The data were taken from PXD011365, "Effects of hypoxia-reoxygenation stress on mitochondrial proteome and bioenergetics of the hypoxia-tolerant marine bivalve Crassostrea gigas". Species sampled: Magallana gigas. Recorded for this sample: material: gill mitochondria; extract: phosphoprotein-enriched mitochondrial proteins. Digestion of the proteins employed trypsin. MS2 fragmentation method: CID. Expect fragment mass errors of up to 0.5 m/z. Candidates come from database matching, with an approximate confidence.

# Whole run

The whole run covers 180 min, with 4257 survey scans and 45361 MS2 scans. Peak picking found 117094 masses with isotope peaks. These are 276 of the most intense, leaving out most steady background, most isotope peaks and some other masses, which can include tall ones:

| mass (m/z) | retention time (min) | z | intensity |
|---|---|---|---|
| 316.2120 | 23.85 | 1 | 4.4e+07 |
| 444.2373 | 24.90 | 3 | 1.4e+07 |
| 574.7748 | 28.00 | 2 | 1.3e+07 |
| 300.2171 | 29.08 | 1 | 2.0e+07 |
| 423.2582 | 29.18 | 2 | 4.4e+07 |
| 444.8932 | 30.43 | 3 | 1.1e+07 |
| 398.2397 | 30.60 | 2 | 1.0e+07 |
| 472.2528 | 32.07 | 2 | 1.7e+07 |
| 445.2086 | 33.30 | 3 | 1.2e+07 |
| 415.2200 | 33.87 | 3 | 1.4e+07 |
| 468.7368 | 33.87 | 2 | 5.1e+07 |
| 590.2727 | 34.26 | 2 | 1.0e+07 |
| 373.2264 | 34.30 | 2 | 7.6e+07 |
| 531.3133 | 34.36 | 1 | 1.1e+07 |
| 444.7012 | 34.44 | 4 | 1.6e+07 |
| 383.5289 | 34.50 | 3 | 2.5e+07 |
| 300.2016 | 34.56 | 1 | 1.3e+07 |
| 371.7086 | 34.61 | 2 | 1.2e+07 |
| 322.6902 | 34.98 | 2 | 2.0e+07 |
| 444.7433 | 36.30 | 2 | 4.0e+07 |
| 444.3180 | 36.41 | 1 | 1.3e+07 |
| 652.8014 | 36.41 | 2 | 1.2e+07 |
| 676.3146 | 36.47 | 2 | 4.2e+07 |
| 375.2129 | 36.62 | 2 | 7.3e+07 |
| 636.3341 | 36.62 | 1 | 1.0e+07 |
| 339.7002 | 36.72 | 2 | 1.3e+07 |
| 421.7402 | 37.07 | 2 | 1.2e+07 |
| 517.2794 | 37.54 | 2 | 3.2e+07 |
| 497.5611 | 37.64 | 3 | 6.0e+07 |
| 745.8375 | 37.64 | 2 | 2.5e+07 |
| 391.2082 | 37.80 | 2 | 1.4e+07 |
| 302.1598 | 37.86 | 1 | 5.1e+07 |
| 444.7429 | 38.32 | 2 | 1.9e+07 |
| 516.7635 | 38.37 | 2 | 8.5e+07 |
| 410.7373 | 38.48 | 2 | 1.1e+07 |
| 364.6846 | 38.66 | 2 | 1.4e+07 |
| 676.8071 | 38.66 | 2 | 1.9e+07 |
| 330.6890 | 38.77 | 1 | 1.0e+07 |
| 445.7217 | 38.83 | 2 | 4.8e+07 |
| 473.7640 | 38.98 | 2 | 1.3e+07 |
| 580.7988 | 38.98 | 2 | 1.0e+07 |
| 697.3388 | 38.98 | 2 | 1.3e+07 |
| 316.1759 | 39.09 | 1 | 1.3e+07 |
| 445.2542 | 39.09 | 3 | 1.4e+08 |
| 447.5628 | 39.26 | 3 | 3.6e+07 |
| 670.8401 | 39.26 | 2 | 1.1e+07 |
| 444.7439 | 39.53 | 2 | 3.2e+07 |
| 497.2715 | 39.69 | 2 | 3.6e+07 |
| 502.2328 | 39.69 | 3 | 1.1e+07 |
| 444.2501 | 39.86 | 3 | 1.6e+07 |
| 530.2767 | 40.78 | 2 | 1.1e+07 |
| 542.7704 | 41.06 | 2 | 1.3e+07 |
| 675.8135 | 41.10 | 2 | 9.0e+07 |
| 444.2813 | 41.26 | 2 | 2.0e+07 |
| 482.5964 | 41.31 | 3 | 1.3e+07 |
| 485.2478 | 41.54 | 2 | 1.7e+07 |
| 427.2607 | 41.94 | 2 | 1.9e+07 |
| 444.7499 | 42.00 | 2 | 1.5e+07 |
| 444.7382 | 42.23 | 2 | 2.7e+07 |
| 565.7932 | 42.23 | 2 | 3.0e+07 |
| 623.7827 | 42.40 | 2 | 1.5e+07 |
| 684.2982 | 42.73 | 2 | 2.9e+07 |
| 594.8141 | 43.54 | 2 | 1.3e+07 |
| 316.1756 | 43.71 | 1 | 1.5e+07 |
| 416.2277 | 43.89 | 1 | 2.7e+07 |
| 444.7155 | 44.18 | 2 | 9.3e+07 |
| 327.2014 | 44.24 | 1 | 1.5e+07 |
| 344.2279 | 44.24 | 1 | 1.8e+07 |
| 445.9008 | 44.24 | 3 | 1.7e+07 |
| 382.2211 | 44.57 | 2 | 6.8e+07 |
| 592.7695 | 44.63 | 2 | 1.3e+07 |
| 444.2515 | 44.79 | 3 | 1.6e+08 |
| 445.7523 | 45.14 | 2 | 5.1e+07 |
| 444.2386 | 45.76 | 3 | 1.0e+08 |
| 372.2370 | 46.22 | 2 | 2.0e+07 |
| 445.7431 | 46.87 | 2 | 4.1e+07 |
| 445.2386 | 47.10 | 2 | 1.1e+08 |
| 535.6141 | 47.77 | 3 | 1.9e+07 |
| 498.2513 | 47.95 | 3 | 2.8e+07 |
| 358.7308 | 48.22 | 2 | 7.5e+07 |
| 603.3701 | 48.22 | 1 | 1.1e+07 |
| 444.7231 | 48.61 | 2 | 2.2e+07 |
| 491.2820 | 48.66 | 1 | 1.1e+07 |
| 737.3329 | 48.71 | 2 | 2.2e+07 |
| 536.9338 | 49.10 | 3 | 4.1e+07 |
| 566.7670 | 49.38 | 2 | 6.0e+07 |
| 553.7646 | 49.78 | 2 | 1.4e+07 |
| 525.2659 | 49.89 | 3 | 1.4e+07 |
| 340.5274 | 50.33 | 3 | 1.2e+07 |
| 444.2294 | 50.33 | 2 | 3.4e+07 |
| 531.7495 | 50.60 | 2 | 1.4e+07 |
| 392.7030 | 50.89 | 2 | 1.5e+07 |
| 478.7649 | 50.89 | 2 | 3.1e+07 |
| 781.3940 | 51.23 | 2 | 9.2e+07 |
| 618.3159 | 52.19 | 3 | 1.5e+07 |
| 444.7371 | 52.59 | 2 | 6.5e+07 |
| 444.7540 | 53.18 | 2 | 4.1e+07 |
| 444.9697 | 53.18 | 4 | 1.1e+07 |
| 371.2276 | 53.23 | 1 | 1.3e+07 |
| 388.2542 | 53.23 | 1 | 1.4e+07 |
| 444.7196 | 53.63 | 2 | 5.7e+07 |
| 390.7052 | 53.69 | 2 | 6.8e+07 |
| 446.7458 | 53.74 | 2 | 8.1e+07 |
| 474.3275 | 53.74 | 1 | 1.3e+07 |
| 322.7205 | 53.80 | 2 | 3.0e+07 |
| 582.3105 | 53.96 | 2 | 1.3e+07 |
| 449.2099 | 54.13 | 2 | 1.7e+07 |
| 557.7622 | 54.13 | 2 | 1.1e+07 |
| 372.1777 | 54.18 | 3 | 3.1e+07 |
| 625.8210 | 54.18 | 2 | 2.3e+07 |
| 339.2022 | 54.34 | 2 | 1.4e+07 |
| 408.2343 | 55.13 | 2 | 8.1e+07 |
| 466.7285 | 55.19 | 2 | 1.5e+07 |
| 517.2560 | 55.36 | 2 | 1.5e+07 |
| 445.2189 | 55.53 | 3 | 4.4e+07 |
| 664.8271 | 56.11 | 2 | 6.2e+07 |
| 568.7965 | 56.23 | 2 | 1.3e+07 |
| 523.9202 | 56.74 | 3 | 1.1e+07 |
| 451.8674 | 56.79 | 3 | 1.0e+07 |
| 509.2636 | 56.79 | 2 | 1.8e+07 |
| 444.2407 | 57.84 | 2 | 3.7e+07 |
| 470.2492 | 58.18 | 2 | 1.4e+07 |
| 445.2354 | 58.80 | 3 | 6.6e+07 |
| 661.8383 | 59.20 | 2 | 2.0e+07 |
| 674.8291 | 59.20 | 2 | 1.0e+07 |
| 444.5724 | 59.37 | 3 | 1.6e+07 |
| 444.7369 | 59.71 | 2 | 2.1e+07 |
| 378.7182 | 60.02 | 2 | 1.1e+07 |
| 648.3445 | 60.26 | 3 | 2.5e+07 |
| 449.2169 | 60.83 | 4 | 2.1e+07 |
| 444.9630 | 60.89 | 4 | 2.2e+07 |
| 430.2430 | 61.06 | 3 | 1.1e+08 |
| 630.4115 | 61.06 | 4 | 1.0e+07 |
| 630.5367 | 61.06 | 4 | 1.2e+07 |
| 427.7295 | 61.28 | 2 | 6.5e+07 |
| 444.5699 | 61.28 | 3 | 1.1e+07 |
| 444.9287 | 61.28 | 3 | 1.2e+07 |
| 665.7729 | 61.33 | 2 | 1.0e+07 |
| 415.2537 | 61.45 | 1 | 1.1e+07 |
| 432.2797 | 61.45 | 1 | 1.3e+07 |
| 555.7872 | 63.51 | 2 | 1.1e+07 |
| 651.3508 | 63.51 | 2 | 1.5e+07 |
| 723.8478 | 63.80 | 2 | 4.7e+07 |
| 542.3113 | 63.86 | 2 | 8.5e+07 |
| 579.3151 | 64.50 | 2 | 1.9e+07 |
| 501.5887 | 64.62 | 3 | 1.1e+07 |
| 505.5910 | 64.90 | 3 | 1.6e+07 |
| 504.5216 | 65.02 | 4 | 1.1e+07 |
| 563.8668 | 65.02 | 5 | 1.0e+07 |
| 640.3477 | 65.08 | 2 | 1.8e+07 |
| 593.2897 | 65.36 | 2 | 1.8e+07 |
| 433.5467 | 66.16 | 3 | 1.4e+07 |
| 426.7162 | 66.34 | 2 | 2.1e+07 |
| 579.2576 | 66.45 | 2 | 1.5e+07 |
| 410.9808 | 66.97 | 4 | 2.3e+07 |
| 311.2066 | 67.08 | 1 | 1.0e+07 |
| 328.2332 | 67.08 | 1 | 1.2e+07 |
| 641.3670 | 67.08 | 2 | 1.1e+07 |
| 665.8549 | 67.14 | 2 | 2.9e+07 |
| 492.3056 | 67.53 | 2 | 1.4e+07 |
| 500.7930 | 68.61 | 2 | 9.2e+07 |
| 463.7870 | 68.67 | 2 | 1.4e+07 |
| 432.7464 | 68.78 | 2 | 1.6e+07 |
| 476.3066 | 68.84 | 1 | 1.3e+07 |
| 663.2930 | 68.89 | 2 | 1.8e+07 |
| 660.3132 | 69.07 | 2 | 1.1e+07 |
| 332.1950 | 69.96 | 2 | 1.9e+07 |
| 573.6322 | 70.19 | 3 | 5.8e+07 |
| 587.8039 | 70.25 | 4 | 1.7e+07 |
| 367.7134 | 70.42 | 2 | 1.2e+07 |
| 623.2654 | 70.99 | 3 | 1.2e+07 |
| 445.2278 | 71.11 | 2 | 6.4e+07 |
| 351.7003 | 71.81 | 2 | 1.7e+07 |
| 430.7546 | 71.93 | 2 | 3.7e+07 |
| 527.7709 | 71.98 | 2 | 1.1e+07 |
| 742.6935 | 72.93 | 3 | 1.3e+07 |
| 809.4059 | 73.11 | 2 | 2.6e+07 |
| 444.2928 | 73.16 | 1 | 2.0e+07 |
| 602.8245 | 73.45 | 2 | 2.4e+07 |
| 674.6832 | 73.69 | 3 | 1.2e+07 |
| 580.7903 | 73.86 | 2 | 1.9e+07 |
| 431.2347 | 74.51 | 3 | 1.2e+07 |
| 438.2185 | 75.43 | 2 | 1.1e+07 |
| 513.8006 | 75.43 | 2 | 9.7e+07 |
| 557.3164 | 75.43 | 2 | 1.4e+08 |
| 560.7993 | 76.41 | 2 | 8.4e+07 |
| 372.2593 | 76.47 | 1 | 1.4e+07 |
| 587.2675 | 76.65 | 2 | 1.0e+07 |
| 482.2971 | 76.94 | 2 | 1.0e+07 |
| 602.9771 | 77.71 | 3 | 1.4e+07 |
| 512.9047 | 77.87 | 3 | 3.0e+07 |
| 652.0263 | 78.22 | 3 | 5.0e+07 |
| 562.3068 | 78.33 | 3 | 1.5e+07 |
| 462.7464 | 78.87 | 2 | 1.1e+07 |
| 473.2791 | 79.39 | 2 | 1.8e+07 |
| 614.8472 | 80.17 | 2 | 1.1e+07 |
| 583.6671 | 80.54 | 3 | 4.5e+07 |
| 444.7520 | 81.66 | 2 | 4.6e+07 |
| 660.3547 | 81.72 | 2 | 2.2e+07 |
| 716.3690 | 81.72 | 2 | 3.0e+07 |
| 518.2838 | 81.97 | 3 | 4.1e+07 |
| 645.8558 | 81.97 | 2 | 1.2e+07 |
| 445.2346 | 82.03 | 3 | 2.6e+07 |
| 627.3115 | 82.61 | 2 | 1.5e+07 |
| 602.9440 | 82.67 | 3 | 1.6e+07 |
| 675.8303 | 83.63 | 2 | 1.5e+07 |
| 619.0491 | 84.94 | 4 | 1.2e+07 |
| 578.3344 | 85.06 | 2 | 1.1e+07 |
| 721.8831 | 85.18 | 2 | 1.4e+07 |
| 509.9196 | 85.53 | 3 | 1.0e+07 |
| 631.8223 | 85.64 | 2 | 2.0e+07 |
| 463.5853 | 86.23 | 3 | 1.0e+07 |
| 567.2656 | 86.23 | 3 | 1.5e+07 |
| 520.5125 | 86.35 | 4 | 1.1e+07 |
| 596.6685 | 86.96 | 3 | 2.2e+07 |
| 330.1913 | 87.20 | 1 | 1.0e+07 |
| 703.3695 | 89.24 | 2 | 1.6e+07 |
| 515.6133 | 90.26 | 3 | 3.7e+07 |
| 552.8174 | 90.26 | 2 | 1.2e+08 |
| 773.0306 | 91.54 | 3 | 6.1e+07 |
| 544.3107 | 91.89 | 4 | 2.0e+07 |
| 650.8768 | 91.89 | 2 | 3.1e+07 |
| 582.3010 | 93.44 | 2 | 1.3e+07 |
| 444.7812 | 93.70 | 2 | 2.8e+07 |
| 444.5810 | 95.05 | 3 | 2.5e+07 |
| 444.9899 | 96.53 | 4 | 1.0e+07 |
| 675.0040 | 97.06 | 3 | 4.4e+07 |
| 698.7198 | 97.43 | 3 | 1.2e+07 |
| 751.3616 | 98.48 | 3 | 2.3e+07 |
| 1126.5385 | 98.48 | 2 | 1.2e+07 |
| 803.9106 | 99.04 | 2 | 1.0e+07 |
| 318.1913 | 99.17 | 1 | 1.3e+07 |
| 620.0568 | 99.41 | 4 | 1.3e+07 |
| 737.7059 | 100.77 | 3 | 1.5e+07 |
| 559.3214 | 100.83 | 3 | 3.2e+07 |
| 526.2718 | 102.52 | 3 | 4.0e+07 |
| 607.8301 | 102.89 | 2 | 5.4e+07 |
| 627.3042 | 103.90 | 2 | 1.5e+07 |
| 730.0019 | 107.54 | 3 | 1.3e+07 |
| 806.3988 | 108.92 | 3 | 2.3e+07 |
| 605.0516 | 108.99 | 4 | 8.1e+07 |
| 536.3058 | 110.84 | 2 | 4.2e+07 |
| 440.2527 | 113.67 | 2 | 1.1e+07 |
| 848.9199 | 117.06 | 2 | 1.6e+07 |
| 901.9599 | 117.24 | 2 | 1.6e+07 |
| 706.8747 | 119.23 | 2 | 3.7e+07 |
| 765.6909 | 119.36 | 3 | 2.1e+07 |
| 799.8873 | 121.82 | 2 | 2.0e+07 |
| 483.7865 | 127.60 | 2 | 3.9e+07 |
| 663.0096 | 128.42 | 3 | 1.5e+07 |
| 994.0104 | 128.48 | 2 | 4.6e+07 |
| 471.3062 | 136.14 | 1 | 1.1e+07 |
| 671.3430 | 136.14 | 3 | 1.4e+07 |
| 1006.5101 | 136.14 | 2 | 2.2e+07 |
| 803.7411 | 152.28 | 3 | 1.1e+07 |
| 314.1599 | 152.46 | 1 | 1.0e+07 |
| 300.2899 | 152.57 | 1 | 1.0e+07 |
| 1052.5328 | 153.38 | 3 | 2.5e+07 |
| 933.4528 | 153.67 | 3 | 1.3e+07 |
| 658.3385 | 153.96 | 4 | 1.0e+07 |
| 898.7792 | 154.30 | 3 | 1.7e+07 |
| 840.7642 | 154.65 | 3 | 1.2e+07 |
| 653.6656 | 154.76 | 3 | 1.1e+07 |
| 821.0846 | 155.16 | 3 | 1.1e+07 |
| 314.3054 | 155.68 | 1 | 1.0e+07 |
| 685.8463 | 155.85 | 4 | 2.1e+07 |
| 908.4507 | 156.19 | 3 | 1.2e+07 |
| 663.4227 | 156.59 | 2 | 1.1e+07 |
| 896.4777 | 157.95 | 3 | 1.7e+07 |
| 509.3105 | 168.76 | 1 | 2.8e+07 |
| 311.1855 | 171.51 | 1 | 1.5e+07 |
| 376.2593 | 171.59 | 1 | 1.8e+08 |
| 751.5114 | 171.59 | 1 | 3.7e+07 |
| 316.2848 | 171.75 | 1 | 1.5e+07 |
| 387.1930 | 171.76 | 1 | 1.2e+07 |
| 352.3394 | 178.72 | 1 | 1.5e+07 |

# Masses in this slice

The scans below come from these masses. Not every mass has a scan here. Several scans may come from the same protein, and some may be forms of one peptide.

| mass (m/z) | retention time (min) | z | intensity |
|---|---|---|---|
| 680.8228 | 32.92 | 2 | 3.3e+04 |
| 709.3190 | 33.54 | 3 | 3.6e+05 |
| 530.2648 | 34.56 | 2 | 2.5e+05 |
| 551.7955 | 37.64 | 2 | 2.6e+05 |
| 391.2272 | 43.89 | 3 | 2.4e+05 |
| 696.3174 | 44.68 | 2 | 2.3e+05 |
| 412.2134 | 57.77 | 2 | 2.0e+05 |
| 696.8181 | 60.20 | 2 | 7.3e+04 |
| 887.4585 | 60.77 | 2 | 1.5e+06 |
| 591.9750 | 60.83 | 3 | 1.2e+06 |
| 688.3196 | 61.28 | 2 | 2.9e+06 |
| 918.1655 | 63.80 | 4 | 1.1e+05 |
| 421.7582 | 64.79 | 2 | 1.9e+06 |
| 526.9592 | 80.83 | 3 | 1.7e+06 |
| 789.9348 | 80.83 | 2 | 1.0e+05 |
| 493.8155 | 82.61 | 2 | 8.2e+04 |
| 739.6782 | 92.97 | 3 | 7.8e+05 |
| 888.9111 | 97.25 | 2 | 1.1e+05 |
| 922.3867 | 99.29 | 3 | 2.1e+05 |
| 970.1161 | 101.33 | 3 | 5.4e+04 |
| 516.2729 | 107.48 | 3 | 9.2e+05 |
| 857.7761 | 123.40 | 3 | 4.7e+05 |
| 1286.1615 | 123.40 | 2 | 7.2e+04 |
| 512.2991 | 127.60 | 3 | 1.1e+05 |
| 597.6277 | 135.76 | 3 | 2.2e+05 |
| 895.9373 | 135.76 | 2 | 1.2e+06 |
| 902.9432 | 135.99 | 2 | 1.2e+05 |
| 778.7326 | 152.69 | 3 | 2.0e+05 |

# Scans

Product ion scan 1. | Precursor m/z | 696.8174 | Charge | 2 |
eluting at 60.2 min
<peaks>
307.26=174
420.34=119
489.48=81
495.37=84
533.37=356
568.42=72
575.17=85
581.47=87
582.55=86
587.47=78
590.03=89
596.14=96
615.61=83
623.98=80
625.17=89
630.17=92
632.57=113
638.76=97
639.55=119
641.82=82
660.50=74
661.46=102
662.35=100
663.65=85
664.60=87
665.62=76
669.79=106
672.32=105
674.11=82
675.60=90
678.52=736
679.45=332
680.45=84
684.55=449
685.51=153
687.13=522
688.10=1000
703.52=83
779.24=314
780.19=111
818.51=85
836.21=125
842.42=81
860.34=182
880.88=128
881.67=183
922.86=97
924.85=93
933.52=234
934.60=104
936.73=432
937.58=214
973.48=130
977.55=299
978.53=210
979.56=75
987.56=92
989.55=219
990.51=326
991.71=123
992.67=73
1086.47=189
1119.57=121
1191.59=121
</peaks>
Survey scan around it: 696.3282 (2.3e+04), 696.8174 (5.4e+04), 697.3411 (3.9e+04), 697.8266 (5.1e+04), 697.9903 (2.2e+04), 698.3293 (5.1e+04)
Matched peaks:
307.26,y2
420.34,y3
533.37,y4
575.17,b6
672.32,b7-H2O
688.10,prec-H2O^2+
703.52,y6
818.51,y7
842.42,b9-H2O
860.34,b9
933.52,y8
934.60,y8 13C
973.48,b10
990.51,y9
1086.47,b11
1119.57,y10
Sequence: SGEEGN(deam)DAVLIC(cam)K
Assignment confidence: 0.99
From: Neural cell adhesion molecule 1 (A0A8W8L5W6, Magallana gigas)

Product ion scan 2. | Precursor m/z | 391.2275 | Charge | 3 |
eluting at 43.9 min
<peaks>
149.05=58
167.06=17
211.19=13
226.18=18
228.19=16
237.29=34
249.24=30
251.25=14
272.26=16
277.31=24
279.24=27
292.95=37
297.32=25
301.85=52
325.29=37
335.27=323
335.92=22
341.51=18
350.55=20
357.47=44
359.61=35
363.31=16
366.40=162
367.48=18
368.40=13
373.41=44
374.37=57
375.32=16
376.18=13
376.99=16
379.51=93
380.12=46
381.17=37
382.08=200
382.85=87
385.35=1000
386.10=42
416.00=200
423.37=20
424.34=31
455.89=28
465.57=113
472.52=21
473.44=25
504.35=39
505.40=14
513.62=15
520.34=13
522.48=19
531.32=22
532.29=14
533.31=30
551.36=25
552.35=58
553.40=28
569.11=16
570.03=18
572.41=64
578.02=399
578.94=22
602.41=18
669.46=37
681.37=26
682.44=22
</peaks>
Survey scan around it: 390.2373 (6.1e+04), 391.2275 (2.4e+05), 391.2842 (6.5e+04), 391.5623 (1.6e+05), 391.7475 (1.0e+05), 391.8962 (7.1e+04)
Matched peaks:
301.85,y5^2+
366.40,y6^2+
374.37,y3
375.32,y3 13C
385.35,prec-H2O^3+
416.00,y7^2+
465.57,y8^2+
473.44,y4
Sequence: QNVVEEVVKK
Assignment confidence: 0.99
From: CNNM transmembrane domain-containing protein (A0A8W8IMY0, Magallana gigas)

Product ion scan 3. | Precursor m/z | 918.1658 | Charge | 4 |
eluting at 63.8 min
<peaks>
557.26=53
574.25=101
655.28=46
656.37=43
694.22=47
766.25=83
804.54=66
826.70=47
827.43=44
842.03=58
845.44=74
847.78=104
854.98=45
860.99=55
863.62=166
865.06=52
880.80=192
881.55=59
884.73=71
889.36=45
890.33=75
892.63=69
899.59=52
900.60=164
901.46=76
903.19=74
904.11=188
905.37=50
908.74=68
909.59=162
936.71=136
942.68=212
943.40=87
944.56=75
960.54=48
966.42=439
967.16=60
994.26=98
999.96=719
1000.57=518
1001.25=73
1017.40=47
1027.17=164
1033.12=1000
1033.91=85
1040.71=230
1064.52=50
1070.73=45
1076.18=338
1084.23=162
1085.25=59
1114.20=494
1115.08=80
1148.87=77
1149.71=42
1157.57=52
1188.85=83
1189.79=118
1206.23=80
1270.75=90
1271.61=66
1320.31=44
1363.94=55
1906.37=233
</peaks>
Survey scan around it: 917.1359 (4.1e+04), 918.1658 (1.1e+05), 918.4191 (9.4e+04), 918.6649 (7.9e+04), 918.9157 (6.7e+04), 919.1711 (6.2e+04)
Matched peaks:
557.26,b5-NH3
574.25,b5
655.28,b6-H2O
694.22,y19^3+
766.25,y21^3+
804.54,y22^3+
827.43,b8-H2O
845.44,b8
847.78,y23^3+
880.80,y24^3+
909.59,y25^3+
942.68,y26^3+
943.40,b18-H2O^2+ or b18-NH3^2+
966.42,y27^3+
999.96,y28^3+
1033.12,y29^3+
1040.71,y19^2+
1076.18,y30^3+
1084.23,y20^2+
1114.20,y31^3+
1148.87,y21^2+
1206.23,y22^2+
1270.75,y23^2+
1320.31,y24^2+
1363.94,y25^2+
Sequence: DSQNEVTAVSVEDESPSQGHTQGHTETPEPVYSK
Assignment confidence: 0.90
From: Uncharacterized protein (A0A8W8J0S4, Magallana gigas)

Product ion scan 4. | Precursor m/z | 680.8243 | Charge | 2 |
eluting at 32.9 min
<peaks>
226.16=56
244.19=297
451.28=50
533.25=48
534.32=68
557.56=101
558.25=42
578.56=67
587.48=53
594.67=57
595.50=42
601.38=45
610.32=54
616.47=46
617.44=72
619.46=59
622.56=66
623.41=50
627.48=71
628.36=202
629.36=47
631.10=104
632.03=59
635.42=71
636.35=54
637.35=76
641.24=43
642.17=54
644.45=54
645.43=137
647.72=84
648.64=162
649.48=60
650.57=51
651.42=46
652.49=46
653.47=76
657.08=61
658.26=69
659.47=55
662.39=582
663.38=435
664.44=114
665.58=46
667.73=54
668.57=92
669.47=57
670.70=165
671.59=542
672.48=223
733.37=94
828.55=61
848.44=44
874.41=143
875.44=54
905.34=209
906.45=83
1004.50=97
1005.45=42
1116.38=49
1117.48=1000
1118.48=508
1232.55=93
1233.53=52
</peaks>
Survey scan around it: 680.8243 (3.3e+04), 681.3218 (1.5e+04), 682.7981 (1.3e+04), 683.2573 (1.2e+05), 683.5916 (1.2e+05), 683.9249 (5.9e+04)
Matched peaks:
244.19,b2 or y2
533.25,y4
610.32,b6-H2O
628.36,b6
629.36,b6 13C
662.39,y5
671.59,prec-H2O^2+
733.37,y6
828.55,b8
848.44,y7
905.34,y8
906.45,y8 13C
1004.50,y9
1005.45,y9 13C
1117.48,y10 or b10
1232.55,y11
1233.53,y11 13C
Sequence: KDIVGDAEC(pam)DPK
Assignment confidence: 0.75
Next best: something else (0.25)
From: Protein sleepless (A0A8W8N454, Magallana gigas), if the peptide is right

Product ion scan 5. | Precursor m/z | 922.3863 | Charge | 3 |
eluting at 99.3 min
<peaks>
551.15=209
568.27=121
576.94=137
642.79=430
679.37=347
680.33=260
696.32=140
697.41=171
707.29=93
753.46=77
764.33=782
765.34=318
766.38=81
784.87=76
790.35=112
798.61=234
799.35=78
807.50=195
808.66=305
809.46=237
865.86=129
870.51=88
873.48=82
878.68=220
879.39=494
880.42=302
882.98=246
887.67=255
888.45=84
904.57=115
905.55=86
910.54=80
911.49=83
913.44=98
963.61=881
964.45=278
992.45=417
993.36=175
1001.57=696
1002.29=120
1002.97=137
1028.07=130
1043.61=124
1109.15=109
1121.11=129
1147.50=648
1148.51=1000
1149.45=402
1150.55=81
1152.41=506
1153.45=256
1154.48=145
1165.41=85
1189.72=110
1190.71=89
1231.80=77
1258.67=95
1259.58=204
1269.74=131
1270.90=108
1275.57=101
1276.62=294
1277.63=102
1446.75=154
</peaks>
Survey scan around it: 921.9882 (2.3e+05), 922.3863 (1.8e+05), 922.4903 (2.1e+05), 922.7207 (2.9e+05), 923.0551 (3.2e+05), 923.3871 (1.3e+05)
Matched peaks:
551.15,b4
576.94,y9^2+
642.79,y16^3+
707.29,b11^2+
764.33,y6
765.34,y6 13C
807.50,b13^2+
879.39,y7
880.42,y7 13C
887.67,b14^2+
963.61,y16^2+
992.45,y8
993.36,y8 13C
1001.57,b16^2+
1043.61,y17^2+
1152.41,y9
1153.45,y9 13C
1189.72,y19^2+
1231.80,b20^2+
1269.74,y20^2+
Sequence: LNC(cam)YEC(cam)QSKDDTVC(cam)LDPFTDER
Assignment confidence: 0.99
From: Protein sleepless (A0A8W8N454, Magallana gigas)

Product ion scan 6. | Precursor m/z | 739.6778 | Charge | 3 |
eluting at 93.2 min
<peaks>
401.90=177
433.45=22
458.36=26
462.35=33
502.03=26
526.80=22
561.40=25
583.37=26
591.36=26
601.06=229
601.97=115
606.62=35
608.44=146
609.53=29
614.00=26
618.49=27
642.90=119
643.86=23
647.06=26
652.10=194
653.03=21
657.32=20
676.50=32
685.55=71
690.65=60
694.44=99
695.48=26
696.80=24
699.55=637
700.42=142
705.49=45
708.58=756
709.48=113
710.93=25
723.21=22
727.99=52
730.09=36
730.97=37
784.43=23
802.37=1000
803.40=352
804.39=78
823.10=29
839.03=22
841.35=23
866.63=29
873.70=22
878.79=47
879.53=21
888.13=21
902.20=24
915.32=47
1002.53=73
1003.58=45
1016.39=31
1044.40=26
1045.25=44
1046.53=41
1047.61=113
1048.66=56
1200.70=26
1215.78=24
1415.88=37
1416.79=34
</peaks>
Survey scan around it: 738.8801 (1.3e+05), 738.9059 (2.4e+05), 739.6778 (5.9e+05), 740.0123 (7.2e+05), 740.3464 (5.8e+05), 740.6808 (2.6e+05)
Matched peaks:
401.90,y7^2+
462.35,y4
502.03,y9^2+
526.80,b9^2+
583.37,y10^2+
591.36,y5
608.44,b10^2+
642.90,b11-H2O^2+
652.10,b11^2+
676.50,y11^2+
699.55,b12-H2O^2+
705.49,y6
708.58,b12^2+
784.43,y7-H2O
802.37,y7
803.40,y7 13C
866.63,b8
915.32,y8
1002.53,y9
1003.58,y9 13C
1215.78,b10
1415.88,b12
1416.79,b12 13C
Sequence: GEPRPTVEWYSIPNEN(deam)GDR
Assignment confidence: 0.95
From: Neural cell adhesion molecule 1 (A0A8W8L5W6, Magallana gigas)

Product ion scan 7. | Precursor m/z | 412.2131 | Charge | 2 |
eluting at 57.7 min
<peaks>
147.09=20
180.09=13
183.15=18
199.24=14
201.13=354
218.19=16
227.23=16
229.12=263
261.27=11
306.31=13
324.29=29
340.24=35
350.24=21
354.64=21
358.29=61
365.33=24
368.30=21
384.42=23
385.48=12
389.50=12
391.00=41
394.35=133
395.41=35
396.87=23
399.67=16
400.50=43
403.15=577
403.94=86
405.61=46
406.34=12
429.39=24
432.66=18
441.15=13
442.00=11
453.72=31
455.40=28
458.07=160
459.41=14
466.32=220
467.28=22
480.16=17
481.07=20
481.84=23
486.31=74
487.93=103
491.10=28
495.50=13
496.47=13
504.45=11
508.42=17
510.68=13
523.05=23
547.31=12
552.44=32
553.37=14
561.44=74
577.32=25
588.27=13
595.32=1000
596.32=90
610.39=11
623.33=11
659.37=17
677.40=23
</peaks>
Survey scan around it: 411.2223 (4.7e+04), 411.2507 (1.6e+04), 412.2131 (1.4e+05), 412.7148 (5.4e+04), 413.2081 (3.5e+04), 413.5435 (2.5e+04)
Matched peaks:
201.13,a2
229.12,b2
340.24,b3-H2O
358.29,b3
365.33,y3
403.15,prec-H2O^2+
466.32,y4
467.28,y4 13C
577.32,y5-H2O
595.32,y5
596.32,y5 13C
677.40,b6
Sequence: DLETFAK
Assignment confidence: 0.99
From: UBC core domain-containing protein (A0A8W8KCF0, Magallana gigas)

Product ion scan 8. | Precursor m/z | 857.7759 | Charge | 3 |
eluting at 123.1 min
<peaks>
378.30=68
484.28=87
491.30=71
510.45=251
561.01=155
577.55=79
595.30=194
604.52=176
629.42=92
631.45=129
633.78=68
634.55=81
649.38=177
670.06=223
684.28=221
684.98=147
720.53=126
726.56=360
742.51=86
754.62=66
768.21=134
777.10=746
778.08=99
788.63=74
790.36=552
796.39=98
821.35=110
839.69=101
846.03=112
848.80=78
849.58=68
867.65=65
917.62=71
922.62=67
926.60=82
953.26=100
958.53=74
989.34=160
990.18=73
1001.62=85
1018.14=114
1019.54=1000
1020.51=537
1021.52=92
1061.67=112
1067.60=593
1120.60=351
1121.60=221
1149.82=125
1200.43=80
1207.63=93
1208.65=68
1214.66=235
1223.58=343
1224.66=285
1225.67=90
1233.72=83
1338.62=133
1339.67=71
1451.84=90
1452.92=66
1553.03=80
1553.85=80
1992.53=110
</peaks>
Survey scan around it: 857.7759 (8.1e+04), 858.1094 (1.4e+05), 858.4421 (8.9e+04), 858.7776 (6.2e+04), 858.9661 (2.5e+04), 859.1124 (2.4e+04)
Matched peaks:
510.45,y9^2+
561.01,y10^2+
595.30,b6
604.52,b12^2+
631.45,y5-H2O
649.38,y5
670.06,b13^2+
720.53,y6
726.56,b14^2+
777.10,b15^2+
821.35,y7
917.62,b18-H2O^2+
922.62,y8
926.60,b18^2+
953.26,b19-H2O^2+
989.34,y18^2+
1001.62,y9-H2O
1019.54,y9
1020.51,y9 13C
1120.60,y10
1121.60,y10 13C
1149.82,b22^2+
1207.63,b12
1208.65,b12 13C
1233.72,y11
1338.62,b13
1339.67,b13 13C
1451.84,b14
1452.92,b14 13C
Sequence: ANPPSQPSVTEVMITPTTADFIVR
Assignment confidence: 0.90
From: Neural cell adhesion molecule 1 (A0A8W8L5W6, Magallana gigas)

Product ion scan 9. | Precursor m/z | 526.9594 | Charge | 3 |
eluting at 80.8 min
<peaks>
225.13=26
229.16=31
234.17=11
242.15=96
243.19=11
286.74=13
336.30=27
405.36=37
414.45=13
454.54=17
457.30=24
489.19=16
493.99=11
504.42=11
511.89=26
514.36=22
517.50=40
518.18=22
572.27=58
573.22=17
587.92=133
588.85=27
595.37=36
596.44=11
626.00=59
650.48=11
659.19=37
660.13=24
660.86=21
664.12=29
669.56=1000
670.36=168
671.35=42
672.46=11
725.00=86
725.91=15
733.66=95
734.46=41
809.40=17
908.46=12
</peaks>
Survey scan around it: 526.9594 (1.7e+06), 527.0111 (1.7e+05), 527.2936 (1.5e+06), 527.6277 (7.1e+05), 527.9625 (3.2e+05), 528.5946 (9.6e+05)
Matched peaks:
225.13,b2-NH3
229.16,y4^2+
242.15,b2
336.30,y6^2+
457.30,y4
514.36,y10^2+
572.27,y5
573.22,y5 13C
587.92,y11^2+
669.56,y12^2+
733.66,y13^2+
809.40,b7
908.46,b8
Sequence: IQYFTVGVVN(deam)GRPK
Assignment confidence: 0.99
From: Neural cell adhesion molecule 1 (A0A8W8L5W6, Magallana gigas)

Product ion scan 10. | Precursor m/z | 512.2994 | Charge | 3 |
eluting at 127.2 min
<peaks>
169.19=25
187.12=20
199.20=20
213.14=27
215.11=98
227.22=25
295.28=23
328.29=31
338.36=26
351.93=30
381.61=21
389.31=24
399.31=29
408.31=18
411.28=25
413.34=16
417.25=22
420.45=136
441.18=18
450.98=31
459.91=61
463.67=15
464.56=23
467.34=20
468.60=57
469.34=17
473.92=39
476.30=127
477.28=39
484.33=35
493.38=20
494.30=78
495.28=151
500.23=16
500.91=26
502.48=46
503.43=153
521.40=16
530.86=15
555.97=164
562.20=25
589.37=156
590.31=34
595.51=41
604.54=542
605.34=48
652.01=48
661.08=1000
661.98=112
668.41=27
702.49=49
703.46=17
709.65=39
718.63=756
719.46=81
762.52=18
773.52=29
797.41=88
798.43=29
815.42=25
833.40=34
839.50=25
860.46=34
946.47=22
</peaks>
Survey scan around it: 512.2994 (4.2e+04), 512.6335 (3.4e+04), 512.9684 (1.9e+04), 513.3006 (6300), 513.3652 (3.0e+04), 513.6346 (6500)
Matched peaks:
187.12,a2
215.11,b2
328.29,b3
389.31,y3
417.25,b8^2+
476.30,y4
477.28,y4 13C
555.97,y10^2+
562.20,b5
589.37,y5
590.31,y5 13C
604.54,y11^2+
661.08,y12^2+
702.49,y6
703.46,y6 13C
718.63,y13^2+
762.52,b7
773.52,y7
833.40,b8
860.46,y8
946.47,b9
Sequence: VDLPHLSAILSLEK
Assignment confidence: 0.99
From: CNNM transmembrane domain-containing protein (A0A8W8IMY0, Magallana gigas)

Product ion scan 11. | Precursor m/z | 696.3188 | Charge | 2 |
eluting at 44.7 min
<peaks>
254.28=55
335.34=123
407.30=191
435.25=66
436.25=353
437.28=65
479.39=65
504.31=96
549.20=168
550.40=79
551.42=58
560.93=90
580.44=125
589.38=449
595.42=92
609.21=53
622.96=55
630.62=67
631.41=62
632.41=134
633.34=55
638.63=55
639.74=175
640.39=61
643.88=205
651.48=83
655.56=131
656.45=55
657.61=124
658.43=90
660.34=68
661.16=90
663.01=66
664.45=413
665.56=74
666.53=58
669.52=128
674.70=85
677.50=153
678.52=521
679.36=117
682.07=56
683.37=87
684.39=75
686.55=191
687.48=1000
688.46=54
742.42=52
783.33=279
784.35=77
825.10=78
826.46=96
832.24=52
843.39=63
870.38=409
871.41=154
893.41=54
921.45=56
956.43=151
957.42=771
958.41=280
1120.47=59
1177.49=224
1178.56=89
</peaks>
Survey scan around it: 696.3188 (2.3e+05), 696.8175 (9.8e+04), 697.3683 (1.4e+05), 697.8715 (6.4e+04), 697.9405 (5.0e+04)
Matched peaks:
254.28,b3-H2O
335.34,y2
407.30,a4
435.25,b4
436.25,y3
437.28,y3 13C
479.39,y8^2+
504.31,b5-H2O
549.20,y4
550.40,y4 13C
560.93,y9^2+
580.44,y10-H2O^2+
589.38,y10^2+
609.21,b6
639.74,y11^2+
687.48,prec-H2O^2+
783.33,y6
784.35,y6 13C
843.39,b8
870.38,y7
871.41,y7 13C
956.43,b9
957.42,y8
958.41,y8 13C
1120.47,y9
1177.49,y10
1178.56,y10 13C
Sequence: LTGYSSSM(ox)ITC(cam)R
Assignment confidence: 0.99
From: Neural cell adhesion molecule 1 (A0A8W8L5W6, Magallana gigas)

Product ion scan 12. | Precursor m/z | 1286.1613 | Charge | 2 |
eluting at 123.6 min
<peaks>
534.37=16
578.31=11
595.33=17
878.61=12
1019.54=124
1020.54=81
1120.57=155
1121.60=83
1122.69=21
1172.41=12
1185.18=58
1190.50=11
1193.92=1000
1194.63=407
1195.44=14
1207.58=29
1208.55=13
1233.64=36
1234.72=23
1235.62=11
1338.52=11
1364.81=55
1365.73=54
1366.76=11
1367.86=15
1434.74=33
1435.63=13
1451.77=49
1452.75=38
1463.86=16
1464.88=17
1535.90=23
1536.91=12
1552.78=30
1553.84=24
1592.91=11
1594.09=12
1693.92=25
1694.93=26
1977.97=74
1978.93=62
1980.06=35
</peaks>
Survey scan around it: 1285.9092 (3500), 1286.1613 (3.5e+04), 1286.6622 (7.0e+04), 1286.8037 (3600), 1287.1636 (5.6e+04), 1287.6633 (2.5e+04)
Same neutral mass as scan 8, at another charge. Recurring here: scan 8's b6, b12, b14, y9, y10 and y11.
Matched peaks:
534.37,y4
578.31,b6-NH3
595.33,b6
1019.54,y9
1020.54,y9 13C
1120.57,y10
1121.60,y10 13C
1193.92,y22^2+
1207.58,b12
1208.55,b12 13C
1233.64,y11
1234.72,y11 13C
1364.81,y12
1365.73,y12 13C
1434.74,b14-NH3
1435.63,b14-NH3 13C
1451.77,b14
1452.75,b14 13C
1535.90,b15-NH3
1536.91,b15-NH3 13C
1552.78,b15
1553.84,b15 13C
1693.92,y15
1694.93,y15 13C
Sequence: ANPPSQPSVTEVMITPTTADFIVR
Assignment confidence: 0.90
From: Neural cell adhesion molecule 1 (A0A8W8L5W6, Magallana gigas)

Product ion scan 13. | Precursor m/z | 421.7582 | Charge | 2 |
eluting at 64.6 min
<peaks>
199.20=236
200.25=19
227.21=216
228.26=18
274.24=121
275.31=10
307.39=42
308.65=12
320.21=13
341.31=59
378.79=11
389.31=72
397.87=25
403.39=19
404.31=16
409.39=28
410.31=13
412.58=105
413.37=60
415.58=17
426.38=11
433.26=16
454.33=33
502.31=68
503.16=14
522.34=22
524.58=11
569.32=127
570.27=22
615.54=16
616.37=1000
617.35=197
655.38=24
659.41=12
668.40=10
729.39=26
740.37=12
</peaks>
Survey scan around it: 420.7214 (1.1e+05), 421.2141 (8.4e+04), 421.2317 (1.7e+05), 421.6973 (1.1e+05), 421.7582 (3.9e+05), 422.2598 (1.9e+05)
Matched peaks:
199.20,a2
227.21,b2
274.24,y2
341.31,b3
389.31,y3
412.58,prec-H2O^2+
454.33,b4
502.31,y4
503.16,y4 13C
569.32,b5
570.27,b5 13C
616.37,y5
617.35,y5 13C
729.39,y6
Sequence: LINIDVR
Assignment confidence: 0.99
From: Neural cell adhesion molecule 1 (A0A8W8L5W6, Magallana gigas)

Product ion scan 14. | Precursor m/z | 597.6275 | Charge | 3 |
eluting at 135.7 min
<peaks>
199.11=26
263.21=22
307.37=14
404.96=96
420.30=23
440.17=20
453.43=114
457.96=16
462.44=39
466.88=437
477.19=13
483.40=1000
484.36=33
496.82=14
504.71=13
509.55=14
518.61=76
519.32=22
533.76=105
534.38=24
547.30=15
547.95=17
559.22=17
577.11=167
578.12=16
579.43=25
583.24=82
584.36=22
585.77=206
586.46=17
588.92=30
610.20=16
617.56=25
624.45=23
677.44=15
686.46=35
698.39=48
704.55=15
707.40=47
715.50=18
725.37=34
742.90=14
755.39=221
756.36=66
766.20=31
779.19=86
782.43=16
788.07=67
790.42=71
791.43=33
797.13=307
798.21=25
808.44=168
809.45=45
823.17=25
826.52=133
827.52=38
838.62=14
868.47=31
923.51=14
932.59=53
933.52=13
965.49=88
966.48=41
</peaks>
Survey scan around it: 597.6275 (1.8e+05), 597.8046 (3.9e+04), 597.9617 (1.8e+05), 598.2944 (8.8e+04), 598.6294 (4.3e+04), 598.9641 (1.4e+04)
Matched peaks:
199.11,b2
404.96,b7-H2O^2+
420.30,y3
453.43,b8-H2O^2+
462.44,b8^2+
483.40,y8^2+
533.76,y9^2+
583.24,y4
624.45,b5
686.46,b12^2+
698.39,y5
707.40,b6-H2O
725.37,b6
755.39,y6
756.36,y6 13C
797.13,y13^2+
808.44,b7-H2O
809.45,b7-H2O 13C
823.17,b14^2+
826.52,b7
827.52,b7 13C
868.47,y7
923.51,b8
965.49,y8
966.48,y8 13C
Sequence: VVYDFTTPLGDYLC(cam)K
Assignment confidence: 0.99
From: Neural cell adhesion molecule 1 (A0A8W8L5W6, Magallana gigas)

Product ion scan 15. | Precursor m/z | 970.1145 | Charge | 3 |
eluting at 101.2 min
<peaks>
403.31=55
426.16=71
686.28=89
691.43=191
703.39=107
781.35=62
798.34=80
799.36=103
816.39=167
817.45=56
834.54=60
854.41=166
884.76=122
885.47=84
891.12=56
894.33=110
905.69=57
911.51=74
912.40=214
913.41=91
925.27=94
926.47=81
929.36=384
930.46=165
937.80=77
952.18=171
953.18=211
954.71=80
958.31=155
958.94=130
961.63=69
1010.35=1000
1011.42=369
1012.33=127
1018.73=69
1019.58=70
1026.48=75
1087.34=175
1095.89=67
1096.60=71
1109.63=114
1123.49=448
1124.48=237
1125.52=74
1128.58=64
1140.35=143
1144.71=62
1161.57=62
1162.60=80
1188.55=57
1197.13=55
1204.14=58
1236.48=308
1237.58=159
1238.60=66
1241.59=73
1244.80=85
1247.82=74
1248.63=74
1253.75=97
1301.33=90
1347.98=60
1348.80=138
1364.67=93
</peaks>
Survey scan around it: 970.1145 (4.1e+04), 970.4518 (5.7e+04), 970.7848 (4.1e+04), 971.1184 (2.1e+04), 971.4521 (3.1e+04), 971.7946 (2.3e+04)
Matched peaks:
403.31,b3
691.43,y6
834.54,y15^2+
854.41,y7
884.76,b16^2+
891.12,y16^2+
911.51,b8-H2O
912.40,b8-NH3
913.41,b8-NH3 13C
925.27,y8
929.36,b8
930.46,b8 13C
1026.48,y9
1095.89,y20^2+
1109.63,b20^2+
1123.49,y10-NH3
1124.48,y10-NH3 13C
1128.58,b10
1140.35,y10
1144.71,y21-H2O^2+
1197.13,y22^2+
1241.59,b11
1244.80,y23-H2O^2+
1253.75,y23^2+
1301.33,y24-H2O^2+
Sequence: C(cam)EILSDPNAQLDLNNANTAYTQSEAR
Assignment confidence: 0.90
From: UBC core domain-containing protein (A0A8W8KCF0, Magallana gigas)

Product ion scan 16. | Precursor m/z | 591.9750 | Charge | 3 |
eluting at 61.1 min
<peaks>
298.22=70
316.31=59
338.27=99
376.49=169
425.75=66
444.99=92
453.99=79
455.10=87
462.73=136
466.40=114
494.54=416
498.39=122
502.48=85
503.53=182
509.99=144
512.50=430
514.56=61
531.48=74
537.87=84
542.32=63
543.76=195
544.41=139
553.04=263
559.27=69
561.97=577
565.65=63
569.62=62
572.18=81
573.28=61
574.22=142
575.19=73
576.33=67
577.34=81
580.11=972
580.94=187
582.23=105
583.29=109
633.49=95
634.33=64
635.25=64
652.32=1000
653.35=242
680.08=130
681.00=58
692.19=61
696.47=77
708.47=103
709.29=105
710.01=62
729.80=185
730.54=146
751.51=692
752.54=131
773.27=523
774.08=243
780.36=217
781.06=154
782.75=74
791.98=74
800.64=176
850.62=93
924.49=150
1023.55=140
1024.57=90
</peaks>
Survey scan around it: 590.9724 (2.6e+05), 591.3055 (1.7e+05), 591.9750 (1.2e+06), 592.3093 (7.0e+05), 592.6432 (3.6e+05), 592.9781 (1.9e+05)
Matched peaks:
316.31,b3
338.27,y2
425.75,y7^2+
462.73,b10^2+
503.53,b11-H2O^2+
512.50,b11^2+
561.97,b12^2+
635.25,y5-NH3
652.32,y5
653.35,y5 13C
710.01,b15-H2O^2+
729.80,y14^2+
751.51,y6
752.54,y6 13C
780.36,y15^2+
800.64,b16^2+
924.49,b10
1023.55,b11
1024.57,b11 13C
Sequence: ITTPPSAGQAVVGEQYR
Assignment confidence: 0.99
From: Neural cell adhesion molecule 1 (A0A8W8L5W6, Magallana gigas)

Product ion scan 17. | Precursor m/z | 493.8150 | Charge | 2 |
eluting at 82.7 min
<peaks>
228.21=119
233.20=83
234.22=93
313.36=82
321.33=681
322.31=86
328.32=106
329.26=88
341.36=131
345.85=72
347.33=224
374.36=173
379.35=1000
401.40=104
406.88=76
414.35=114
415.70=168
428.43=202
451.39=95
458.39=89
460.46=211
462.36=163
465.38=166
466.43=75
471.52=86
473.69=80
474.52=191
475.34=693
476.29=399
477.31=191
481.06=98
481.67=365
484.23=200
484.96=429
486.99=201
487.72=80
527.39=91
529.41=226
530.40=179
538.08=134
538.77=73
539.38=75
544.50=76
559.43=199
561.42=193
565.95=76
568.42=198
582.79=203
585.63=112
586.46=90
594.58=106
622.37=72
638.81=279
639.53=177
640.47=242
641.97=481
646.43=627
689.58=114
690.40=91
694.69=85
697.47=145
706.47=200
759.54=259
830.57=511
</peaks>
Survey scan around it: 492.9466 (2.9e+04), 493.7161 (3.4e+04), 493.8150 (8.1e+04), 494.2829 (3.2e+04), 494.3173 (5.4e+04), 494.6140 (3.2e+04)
Matched peaks:
228.21,b3
313.36,a4
341.36,b4
347.33,y3
406.88,y8-H2O^2+
460.46,y4
465.38,y9^2+
484.96,prec-H2O^2+
527.39,b6
559.43,y5
622.37,b7-H2O
640.47,b7
646.43,y6
759.54,y7
830.57,y8
Sequence: GVALSVISIK
Assignment confidence: 0.99
From: VWFA domain-containing protein (A0A8W8J3A4, Magallana gigas)

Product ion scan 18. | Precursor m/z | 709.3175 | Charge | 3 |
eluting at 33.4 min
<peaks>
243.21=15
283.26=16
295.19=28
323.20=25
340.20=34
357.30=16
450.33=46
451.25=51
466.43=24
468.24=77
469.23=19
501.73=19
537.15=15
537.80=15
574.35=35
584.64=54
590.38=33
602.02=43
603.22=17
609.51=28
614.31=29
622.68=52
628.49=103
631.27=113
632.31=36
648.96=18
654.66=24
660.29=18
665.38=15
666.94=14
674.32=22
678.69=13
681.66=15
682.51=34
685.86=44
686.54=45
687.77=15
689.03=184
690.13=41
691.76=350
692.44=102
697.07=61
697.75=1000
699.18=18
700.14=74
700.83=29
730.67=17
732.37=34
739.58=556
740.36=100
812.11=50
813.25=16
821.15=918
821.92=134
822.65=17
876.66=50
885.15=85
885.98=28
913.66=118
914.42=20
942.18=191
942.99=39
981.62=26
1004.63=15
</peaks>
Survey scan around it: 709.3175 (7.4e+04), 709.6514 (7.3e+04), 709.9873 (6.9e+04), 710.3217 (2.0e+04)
Matched peaks:
323.20,y6^2+
340.20,b4-H2O
466.43,y9^2+
468.24,b5-H2O
469.23,b5-H2O 13C
574.35,y5
602.02,y12^2+
628.49,y18^3+ or y6-NH3
631.27,b6-H2O
689.03,y13^2+
739.58,y14^2+
821.15,y15^2+
885.15,y16^2+
913.66,y17^2+
942.18,y18^2+
Sequence: ENGGQYTC(pam)EAATQGAPSDKK
Assignment confidence: 0.85
Next best: something else (0.15)
From: Neural cell adhesion molecule 1 (A0A8W8L5W6, Magallana gigas)

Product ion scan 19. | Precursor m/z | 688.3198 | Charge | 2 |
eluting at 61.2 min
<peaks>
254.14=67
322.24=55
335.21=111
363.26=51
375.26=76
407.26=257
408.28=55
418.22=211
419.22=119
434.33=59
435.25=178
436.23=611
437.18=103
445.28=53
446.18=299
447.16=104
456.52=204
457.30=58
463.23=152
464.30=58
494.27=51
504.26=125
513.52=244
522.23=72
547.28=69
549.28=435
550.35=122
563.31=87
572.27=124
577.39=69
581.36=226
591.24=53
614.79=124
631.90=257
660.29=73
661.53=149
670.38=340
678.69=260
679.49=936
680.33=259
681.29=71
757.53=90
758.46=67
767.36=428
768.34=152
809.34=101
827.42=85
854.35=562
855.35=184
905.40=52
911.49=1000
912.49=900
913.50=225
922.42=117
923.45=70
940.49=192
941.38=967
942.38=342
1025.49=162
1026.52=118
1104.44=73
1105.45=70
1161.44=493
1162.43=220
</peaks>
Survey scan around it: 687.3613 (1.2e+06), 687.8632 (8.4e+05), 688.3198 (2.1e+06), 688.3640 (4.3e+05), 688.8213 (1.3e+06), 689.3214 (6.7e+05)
Compared with scan 11, this peptide measures about 16.00 Da lighter. Recurring here: scan 11's b4, y2, y3 and y4. Shifted by that mass: that scan's b8 to 827.42, b9 to 940.49, y6 to 767.36, y7 to 854.35, y8 to 941.38.
Matched peaks:
254.14,b3-H2O
335.21,y2
375.26,y6-H2O^2+
407.26,a4
418.22,y3-H2O or b4-NH3
435.25,b4
436.23,y3
437.18,y3 13C
494.27,a5
504.26,b5-H2O
522.23,b5
549.28,y4
550.35,y4 13C
572.27,y10-H2O^2+
591.24,b6-H2O
631.90,y11^2+
679.49,prec-H2O^2+
680.33,y5
681.29,y5 13C
767.36,y6
768.34,y6 13C
809.34,b8-H2O
827.42,b8
854.35,y7
855.35,y7 13C
922.42,b9-H2O
940.49,b9
941.38,y8
942.38,y8 13C
1104.44,y9
1161.44,y10
1162.43,y10 13C
Sequence: LTGYSSSMITC(cam)R
Assignment confidence: 0.99
From: Neural cell adhesion molecule 1 (A0A8W8L5W6, Magallana gigas)

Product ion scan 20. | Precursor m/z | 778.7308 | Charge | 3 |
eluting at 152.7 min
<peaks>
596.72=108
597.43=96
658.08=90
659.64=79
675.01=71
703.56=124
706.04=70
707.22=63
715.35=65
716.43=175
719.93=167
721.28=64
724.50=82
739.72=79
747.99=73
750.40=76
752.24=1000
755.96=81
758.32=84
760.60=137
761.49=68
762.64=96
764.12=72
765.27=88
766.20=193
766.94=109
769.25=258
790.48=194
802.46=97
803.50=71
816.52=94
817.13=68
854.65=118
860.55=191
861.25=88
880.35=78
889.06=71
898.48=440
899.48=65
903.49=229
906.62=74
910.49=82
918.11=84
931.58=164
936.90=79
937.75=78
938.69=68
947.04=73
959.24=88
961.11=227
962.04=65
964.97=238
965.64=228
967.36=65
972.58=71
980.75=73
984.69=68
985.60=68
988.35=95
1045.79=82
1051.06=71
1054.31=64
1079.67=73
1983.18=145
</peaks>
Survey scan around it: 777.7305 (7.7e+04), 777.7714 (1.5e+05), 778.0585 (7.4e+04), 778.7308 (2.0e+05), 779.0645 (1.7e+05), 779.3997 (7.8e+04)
Matched peaks:
703.56,y7
716.43,b12^2+
764.12,b13-H2O^2+
790.48,y8
816.52,b14^2+
861.25,b7
880.35,b16^2+
903.49,y9
936.90,b17^2+
972.58,y18^2+
985.60,b18-H2O^2+
1051.06,b19^2+
Sequence: EFNDLKNDEVNIISGALDLSK
Assignment confidence: 0.90
From: CNNM transmembrane domain-containing protein (A0A8W8IMY0, Magallana gigas)

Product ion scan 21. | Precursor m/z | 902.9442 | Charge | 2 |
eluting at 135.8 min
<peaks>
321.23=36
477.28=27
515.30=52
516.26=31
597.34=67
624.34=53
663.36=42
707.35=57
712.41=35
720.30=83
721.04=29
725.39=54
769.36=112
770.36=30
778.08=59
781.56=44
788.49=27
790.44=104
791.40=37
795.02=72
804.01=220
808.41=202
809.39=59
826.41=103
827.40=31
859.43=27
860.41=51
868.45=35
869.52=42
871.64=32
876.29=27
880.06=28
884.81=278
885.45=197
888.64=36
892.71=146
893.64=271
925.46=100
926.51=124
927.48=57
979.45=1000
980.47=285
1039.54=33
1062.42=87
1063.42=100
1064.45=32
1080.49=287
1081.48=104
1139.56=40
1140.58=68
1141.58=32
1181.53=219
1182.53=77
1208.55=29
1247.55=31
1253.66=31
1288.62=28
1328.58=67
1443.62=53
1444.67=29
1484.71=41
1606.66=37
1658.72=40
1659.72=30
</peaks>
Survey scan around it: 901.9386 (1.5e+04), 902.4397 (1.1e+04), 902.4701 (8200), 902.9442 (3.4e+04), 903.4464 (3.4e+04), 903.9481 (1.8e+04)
Against scan 14, the neutral mass is about 14.01 Da heavier. Recurring here: that scan's b5, b6 and b7. Moved by the same mass, divided by the ion's charge: that scan's y4 to 597.34, y5 to 712.41, y6 to 769.36, y8 to 979.45, y13^2+ to 804.01.
Matched peaks:
321.23,y2
477.28,b4
597.34,y4
624.34,b5
707.35,b6-H2O
712.41,y5
725.39,b6
769.36,y6
770.36,y6 13C
804.01,y13^2+
808.41,b7-H2O
826.41,b7
827.40,b7 13C
893.64,prec-H2O^2+
979.45,y8
980.47,y8 13C
1062.42,y9-H2O
1063.42,y9-NH3
1064.45,y9-NH3 13C
1080.49,y9
1081.48,y9 13C
1181.53,y10
1182.53,y10 13C
1208.55,b11
1328.58,y11
1443.62,y12
1444.67,y12 13C
1484.71,b13
1606.66,y13
1658.72,b14
1659.72,b14 13C
Sequence: VVYDFTTPLGDYLC(pam)K
Assignment confidence: 0.90
From: Neural cell adhesion molecule 1 (A0A8W8L5W6, Magallana gigas)

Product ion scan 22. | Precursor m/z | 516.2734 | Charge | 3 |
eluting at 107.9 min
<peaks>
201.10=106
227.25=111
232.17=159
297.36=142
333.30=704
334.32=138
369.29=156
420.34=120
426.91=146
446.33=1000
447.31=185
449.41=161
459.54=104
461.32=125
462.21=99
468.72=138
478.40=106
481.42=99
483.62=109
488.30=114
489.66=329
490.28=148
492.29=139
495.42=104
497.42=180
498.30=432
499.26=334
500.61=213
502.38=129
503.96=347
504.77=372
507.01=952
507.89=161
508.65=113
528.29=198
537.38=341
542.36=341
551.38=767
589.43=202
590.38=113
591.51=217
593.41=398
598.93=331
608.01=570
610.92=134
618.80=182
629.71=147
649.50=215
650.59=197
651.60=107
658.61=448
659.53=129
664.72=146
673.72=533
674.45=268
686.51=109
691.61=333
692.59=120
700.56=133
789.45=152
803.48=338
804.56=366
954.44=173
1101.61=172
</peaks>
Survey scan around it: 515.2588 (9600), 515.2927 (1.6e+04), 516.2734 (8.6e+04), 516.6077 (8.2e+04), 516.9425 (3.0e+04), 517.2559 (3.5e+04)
Matched peaks:
201.10,b2
232.17,y2
297.36,y5^2+
333.30,y3
369.29,y7^2+
426.91,y8^2+
446.33,y4
447.31,y4 13C
449.41,b8^2+
483.62,y9^2+
542.36,b10-H2O^2+
551.38,b10^2+
593.41,y5
598.93,b11-H2O^2+
608.01,b11^2+
649.50,b12-H2O^2+
658.61,b12^2+
673.72,y12^2+
954.44,b9
1101.61,b10
Sequence: TVMHLLDSGFITGR
Assignment confidence: 0.99
From: Protein sleepless (A0A8W8N454, Magallana gigas)

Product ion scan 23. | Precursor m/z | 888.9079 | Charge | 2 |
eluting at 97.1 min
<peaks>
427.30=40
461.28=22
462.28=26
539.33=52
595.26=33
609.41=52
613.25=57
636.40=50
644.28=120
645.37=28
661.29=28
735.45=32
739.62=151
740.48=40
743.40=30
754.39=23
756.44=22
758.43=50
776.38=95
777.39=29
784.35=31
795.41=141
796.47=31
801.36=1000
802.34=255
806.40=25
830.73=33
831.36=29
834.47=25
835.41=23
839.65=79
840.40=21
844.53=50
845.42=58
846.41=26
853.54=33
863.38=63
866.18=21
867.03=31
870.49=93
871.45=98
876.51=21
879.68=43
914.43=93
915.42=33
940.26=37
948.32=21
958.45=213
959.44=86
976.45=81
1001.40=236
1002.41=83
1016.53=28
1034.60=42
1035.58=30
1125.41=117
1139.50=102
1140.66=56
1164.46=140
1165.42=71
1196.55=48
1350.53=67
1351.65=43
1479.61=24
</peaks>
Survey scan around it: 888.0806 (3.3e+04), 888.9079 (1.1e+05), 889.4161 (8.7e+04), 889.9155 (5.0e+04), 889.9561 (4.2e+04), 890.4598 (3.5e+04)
Matched peaks:
427.30,b4
461.28,y4
595.26,b5-H2O
613.25,b5
758.43,b6-H2O
776.38,b6
777.39,b6 13C
784.35,y7-NH3
801.36,y7
802.34,y7 13C
840.40,y14^2+
845.42,b7-H2O
846.41,b7-H2O 13C
863.38,b7
914.43,y8
915.42,y8 13C
958.45,b8-H2O
959.44,b8-H2O 13C
976.45,b8
1001.40,y9
1002.41,y9 13C
1164.46,y10
1165.42,y10 13C
1350.53,y11
1351.65,y11 13C
1479.61,y12
Sequence: PTVEWYSIPNENGDR
Assignment confidence: 0.90
From: Neural cell adhesion molecule 1 (A0A8W8L5W6, Magallana gigas)

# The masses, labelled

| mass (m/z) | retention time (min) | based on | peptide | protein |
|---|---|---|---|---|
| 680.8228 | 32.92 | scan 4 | KDIVGDAEC(pam)DPK (uncertain) | Protein sleepless (A0A8W8N454), if the peptide is right |
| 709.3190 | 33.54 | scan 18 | ENGGQYTC(pam)EAATQGAPSDKK | Neural cell adhesion molecule 1 (A0A8W8L5W6) |
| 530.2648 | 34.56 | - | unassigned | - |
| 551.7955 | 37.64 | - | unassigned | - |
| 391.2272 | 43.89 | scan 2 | QNVVEEVVKK | CNNM transmembrane domain-containing protein (A0A8W8IMY0) |
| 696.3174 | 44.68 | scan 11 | LTGYSSSM(ox)ITC(cam)R | Neural cell adhesion molecule 1 (A0A8W8L5W6) |
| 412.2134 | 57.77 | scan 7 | DLETFAK | UBC core domain-containing protein (A0A8W8KCF0) |
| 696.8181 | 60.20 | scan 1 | SGEEGN(deam)DAVLIC(cam)K | Neural cell adhesion molecule 1 (A0A8W8L5W6) |
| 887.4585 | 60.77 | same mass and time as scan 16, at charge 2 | ITTPPSAGQAVVGEQYR | Neural cell adhesion molecule 1 (A0A8W8L5W6) |
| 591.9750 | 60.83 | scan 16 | ITTPPSAGQAVVGEQYR | Neural cell adhesion molecule 1 (A0A8W8L5W6) |
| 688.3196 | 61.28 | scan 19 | LTGYSSSMITC(cam)R | Neural cell adhesion molecule 1 (A0A8W8L5W6) |
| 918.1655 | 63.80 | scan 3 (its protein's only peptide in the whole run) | DSQNEVTAVSVEDESPSQGHTQGHTETPEPVYSK | Uncharacterized protein (A0A8W8J0S4) (rests on one peptide) |
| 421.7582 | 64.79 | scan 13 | LINIDVR | Neural cell adhesion molecule 1 (A0A8W8L5W6) |
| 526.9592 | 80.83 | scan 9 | IQYFTVGVVN(deam)GRPK | Neural cell adhesion molecule 1 (A0A8W8L5W6) |
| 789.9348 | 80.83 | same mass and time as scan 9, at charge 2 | IQYFTVGVVN(deam)GRPK | Neural cell adhesion molecule 1 (A0A8W8L5W6) |
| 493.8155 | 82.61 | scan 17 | GVALSVISIK | VWFA domain-containing protein (A0A8W8J3A4) |
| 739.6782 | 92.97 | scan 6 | GEPRPTVEWYSIPNEN(deam)GDR | Neural cell adhesion molecule 1 (A0A8W8L5W6) |
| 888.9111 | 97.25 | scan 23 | PTVEWYSIPNENGDR | Neural cell adhesion molecule 1 (A0A8W8L5W6) |
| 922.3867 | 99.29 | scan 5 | LNC(cam)YEC(cam)QSKDDTVC(cam)LDPFTDER | Protein sleepless (A0A8W8N454) |
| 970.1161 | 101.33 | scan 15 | C(cam)EILSDPNAQLDLNNANTAYTQSEAR | UBC core domain-containing protein (A0A8W8KCF0) |
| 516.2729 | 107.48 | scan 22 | TVMHLLDSGFITGR | Protein sleepless (A0A8W8N454) |
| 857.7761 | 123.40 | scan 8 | ANPPSQPSVTEVMITPTTADFIVR | Neural cell adhesion molecule 1 (A0A8W8L5W6) |
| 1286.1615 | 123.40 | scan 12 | ANPPSQPSVTEVMITPTTADFIVR | Neural cell adhesion molecule 1 (A0A8W8L5W6) |
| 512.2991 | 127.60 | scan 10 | VDLPHLSAILSLEK | CNNM transmembrane domain-containing protein (A0A8W8IMY0) |
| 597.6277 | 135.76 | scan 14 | VVYDFTTPLGDYLC(cam)K | Neural cell adhesion molecule 1 (A0A8W8L5W6) |
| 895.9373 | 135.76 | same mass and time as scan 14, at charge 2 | VVYDFTTPLGDYLC(cam)K | Neural cell adhesion molecule 1 (A0A8W8L5W6) |
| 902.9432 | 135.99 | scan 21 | VVYDFTTPLGDYLC(pam)K | Neural cell adhesion molecule 1 (A0A8W8L5W6) |
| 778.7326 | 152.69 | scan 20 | EFNDLKNDEVNIISGALDLSK | CNNM transmembrane domain-containing protein (A0A8W8IMY0) |

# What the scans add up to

- Scans 1, 6, 8, 9, 11, 12, 13, 14, 16, 18, 19, 21 and 23: 10 peptides of Neural cell adhesion molecule 1 (A0A8W8L5W6, Magallana gigas). These scans cover residues 40-51, 216-222, 229-245, 328-340, 384-403, 439-457, 484-498, 515-538 and 563-576 of its 909 residues.
- Scans 2, 10 and 20: 3 peptides of CNNM transmembrane domain-containing protein (A0A8W8IMY0, Magallana gigas). These scans cover residues 24-37, 320-340 and 549-558 of its 814 residues.
- Scans 5 and 22: 2 peptides of Protein sleepless (A0A8W8N454, Magallana gigas). These scans cover residues 24-45 and 66-79 of its 146 residues. Scan 4 may belong here too.
- Scans 7 and 15: 2 peptides of UBC core domain-containing protein (A0A8W8KCF0, Magallana gigas). These scans cover residues 219-225 and 295-320 of its 335 residues.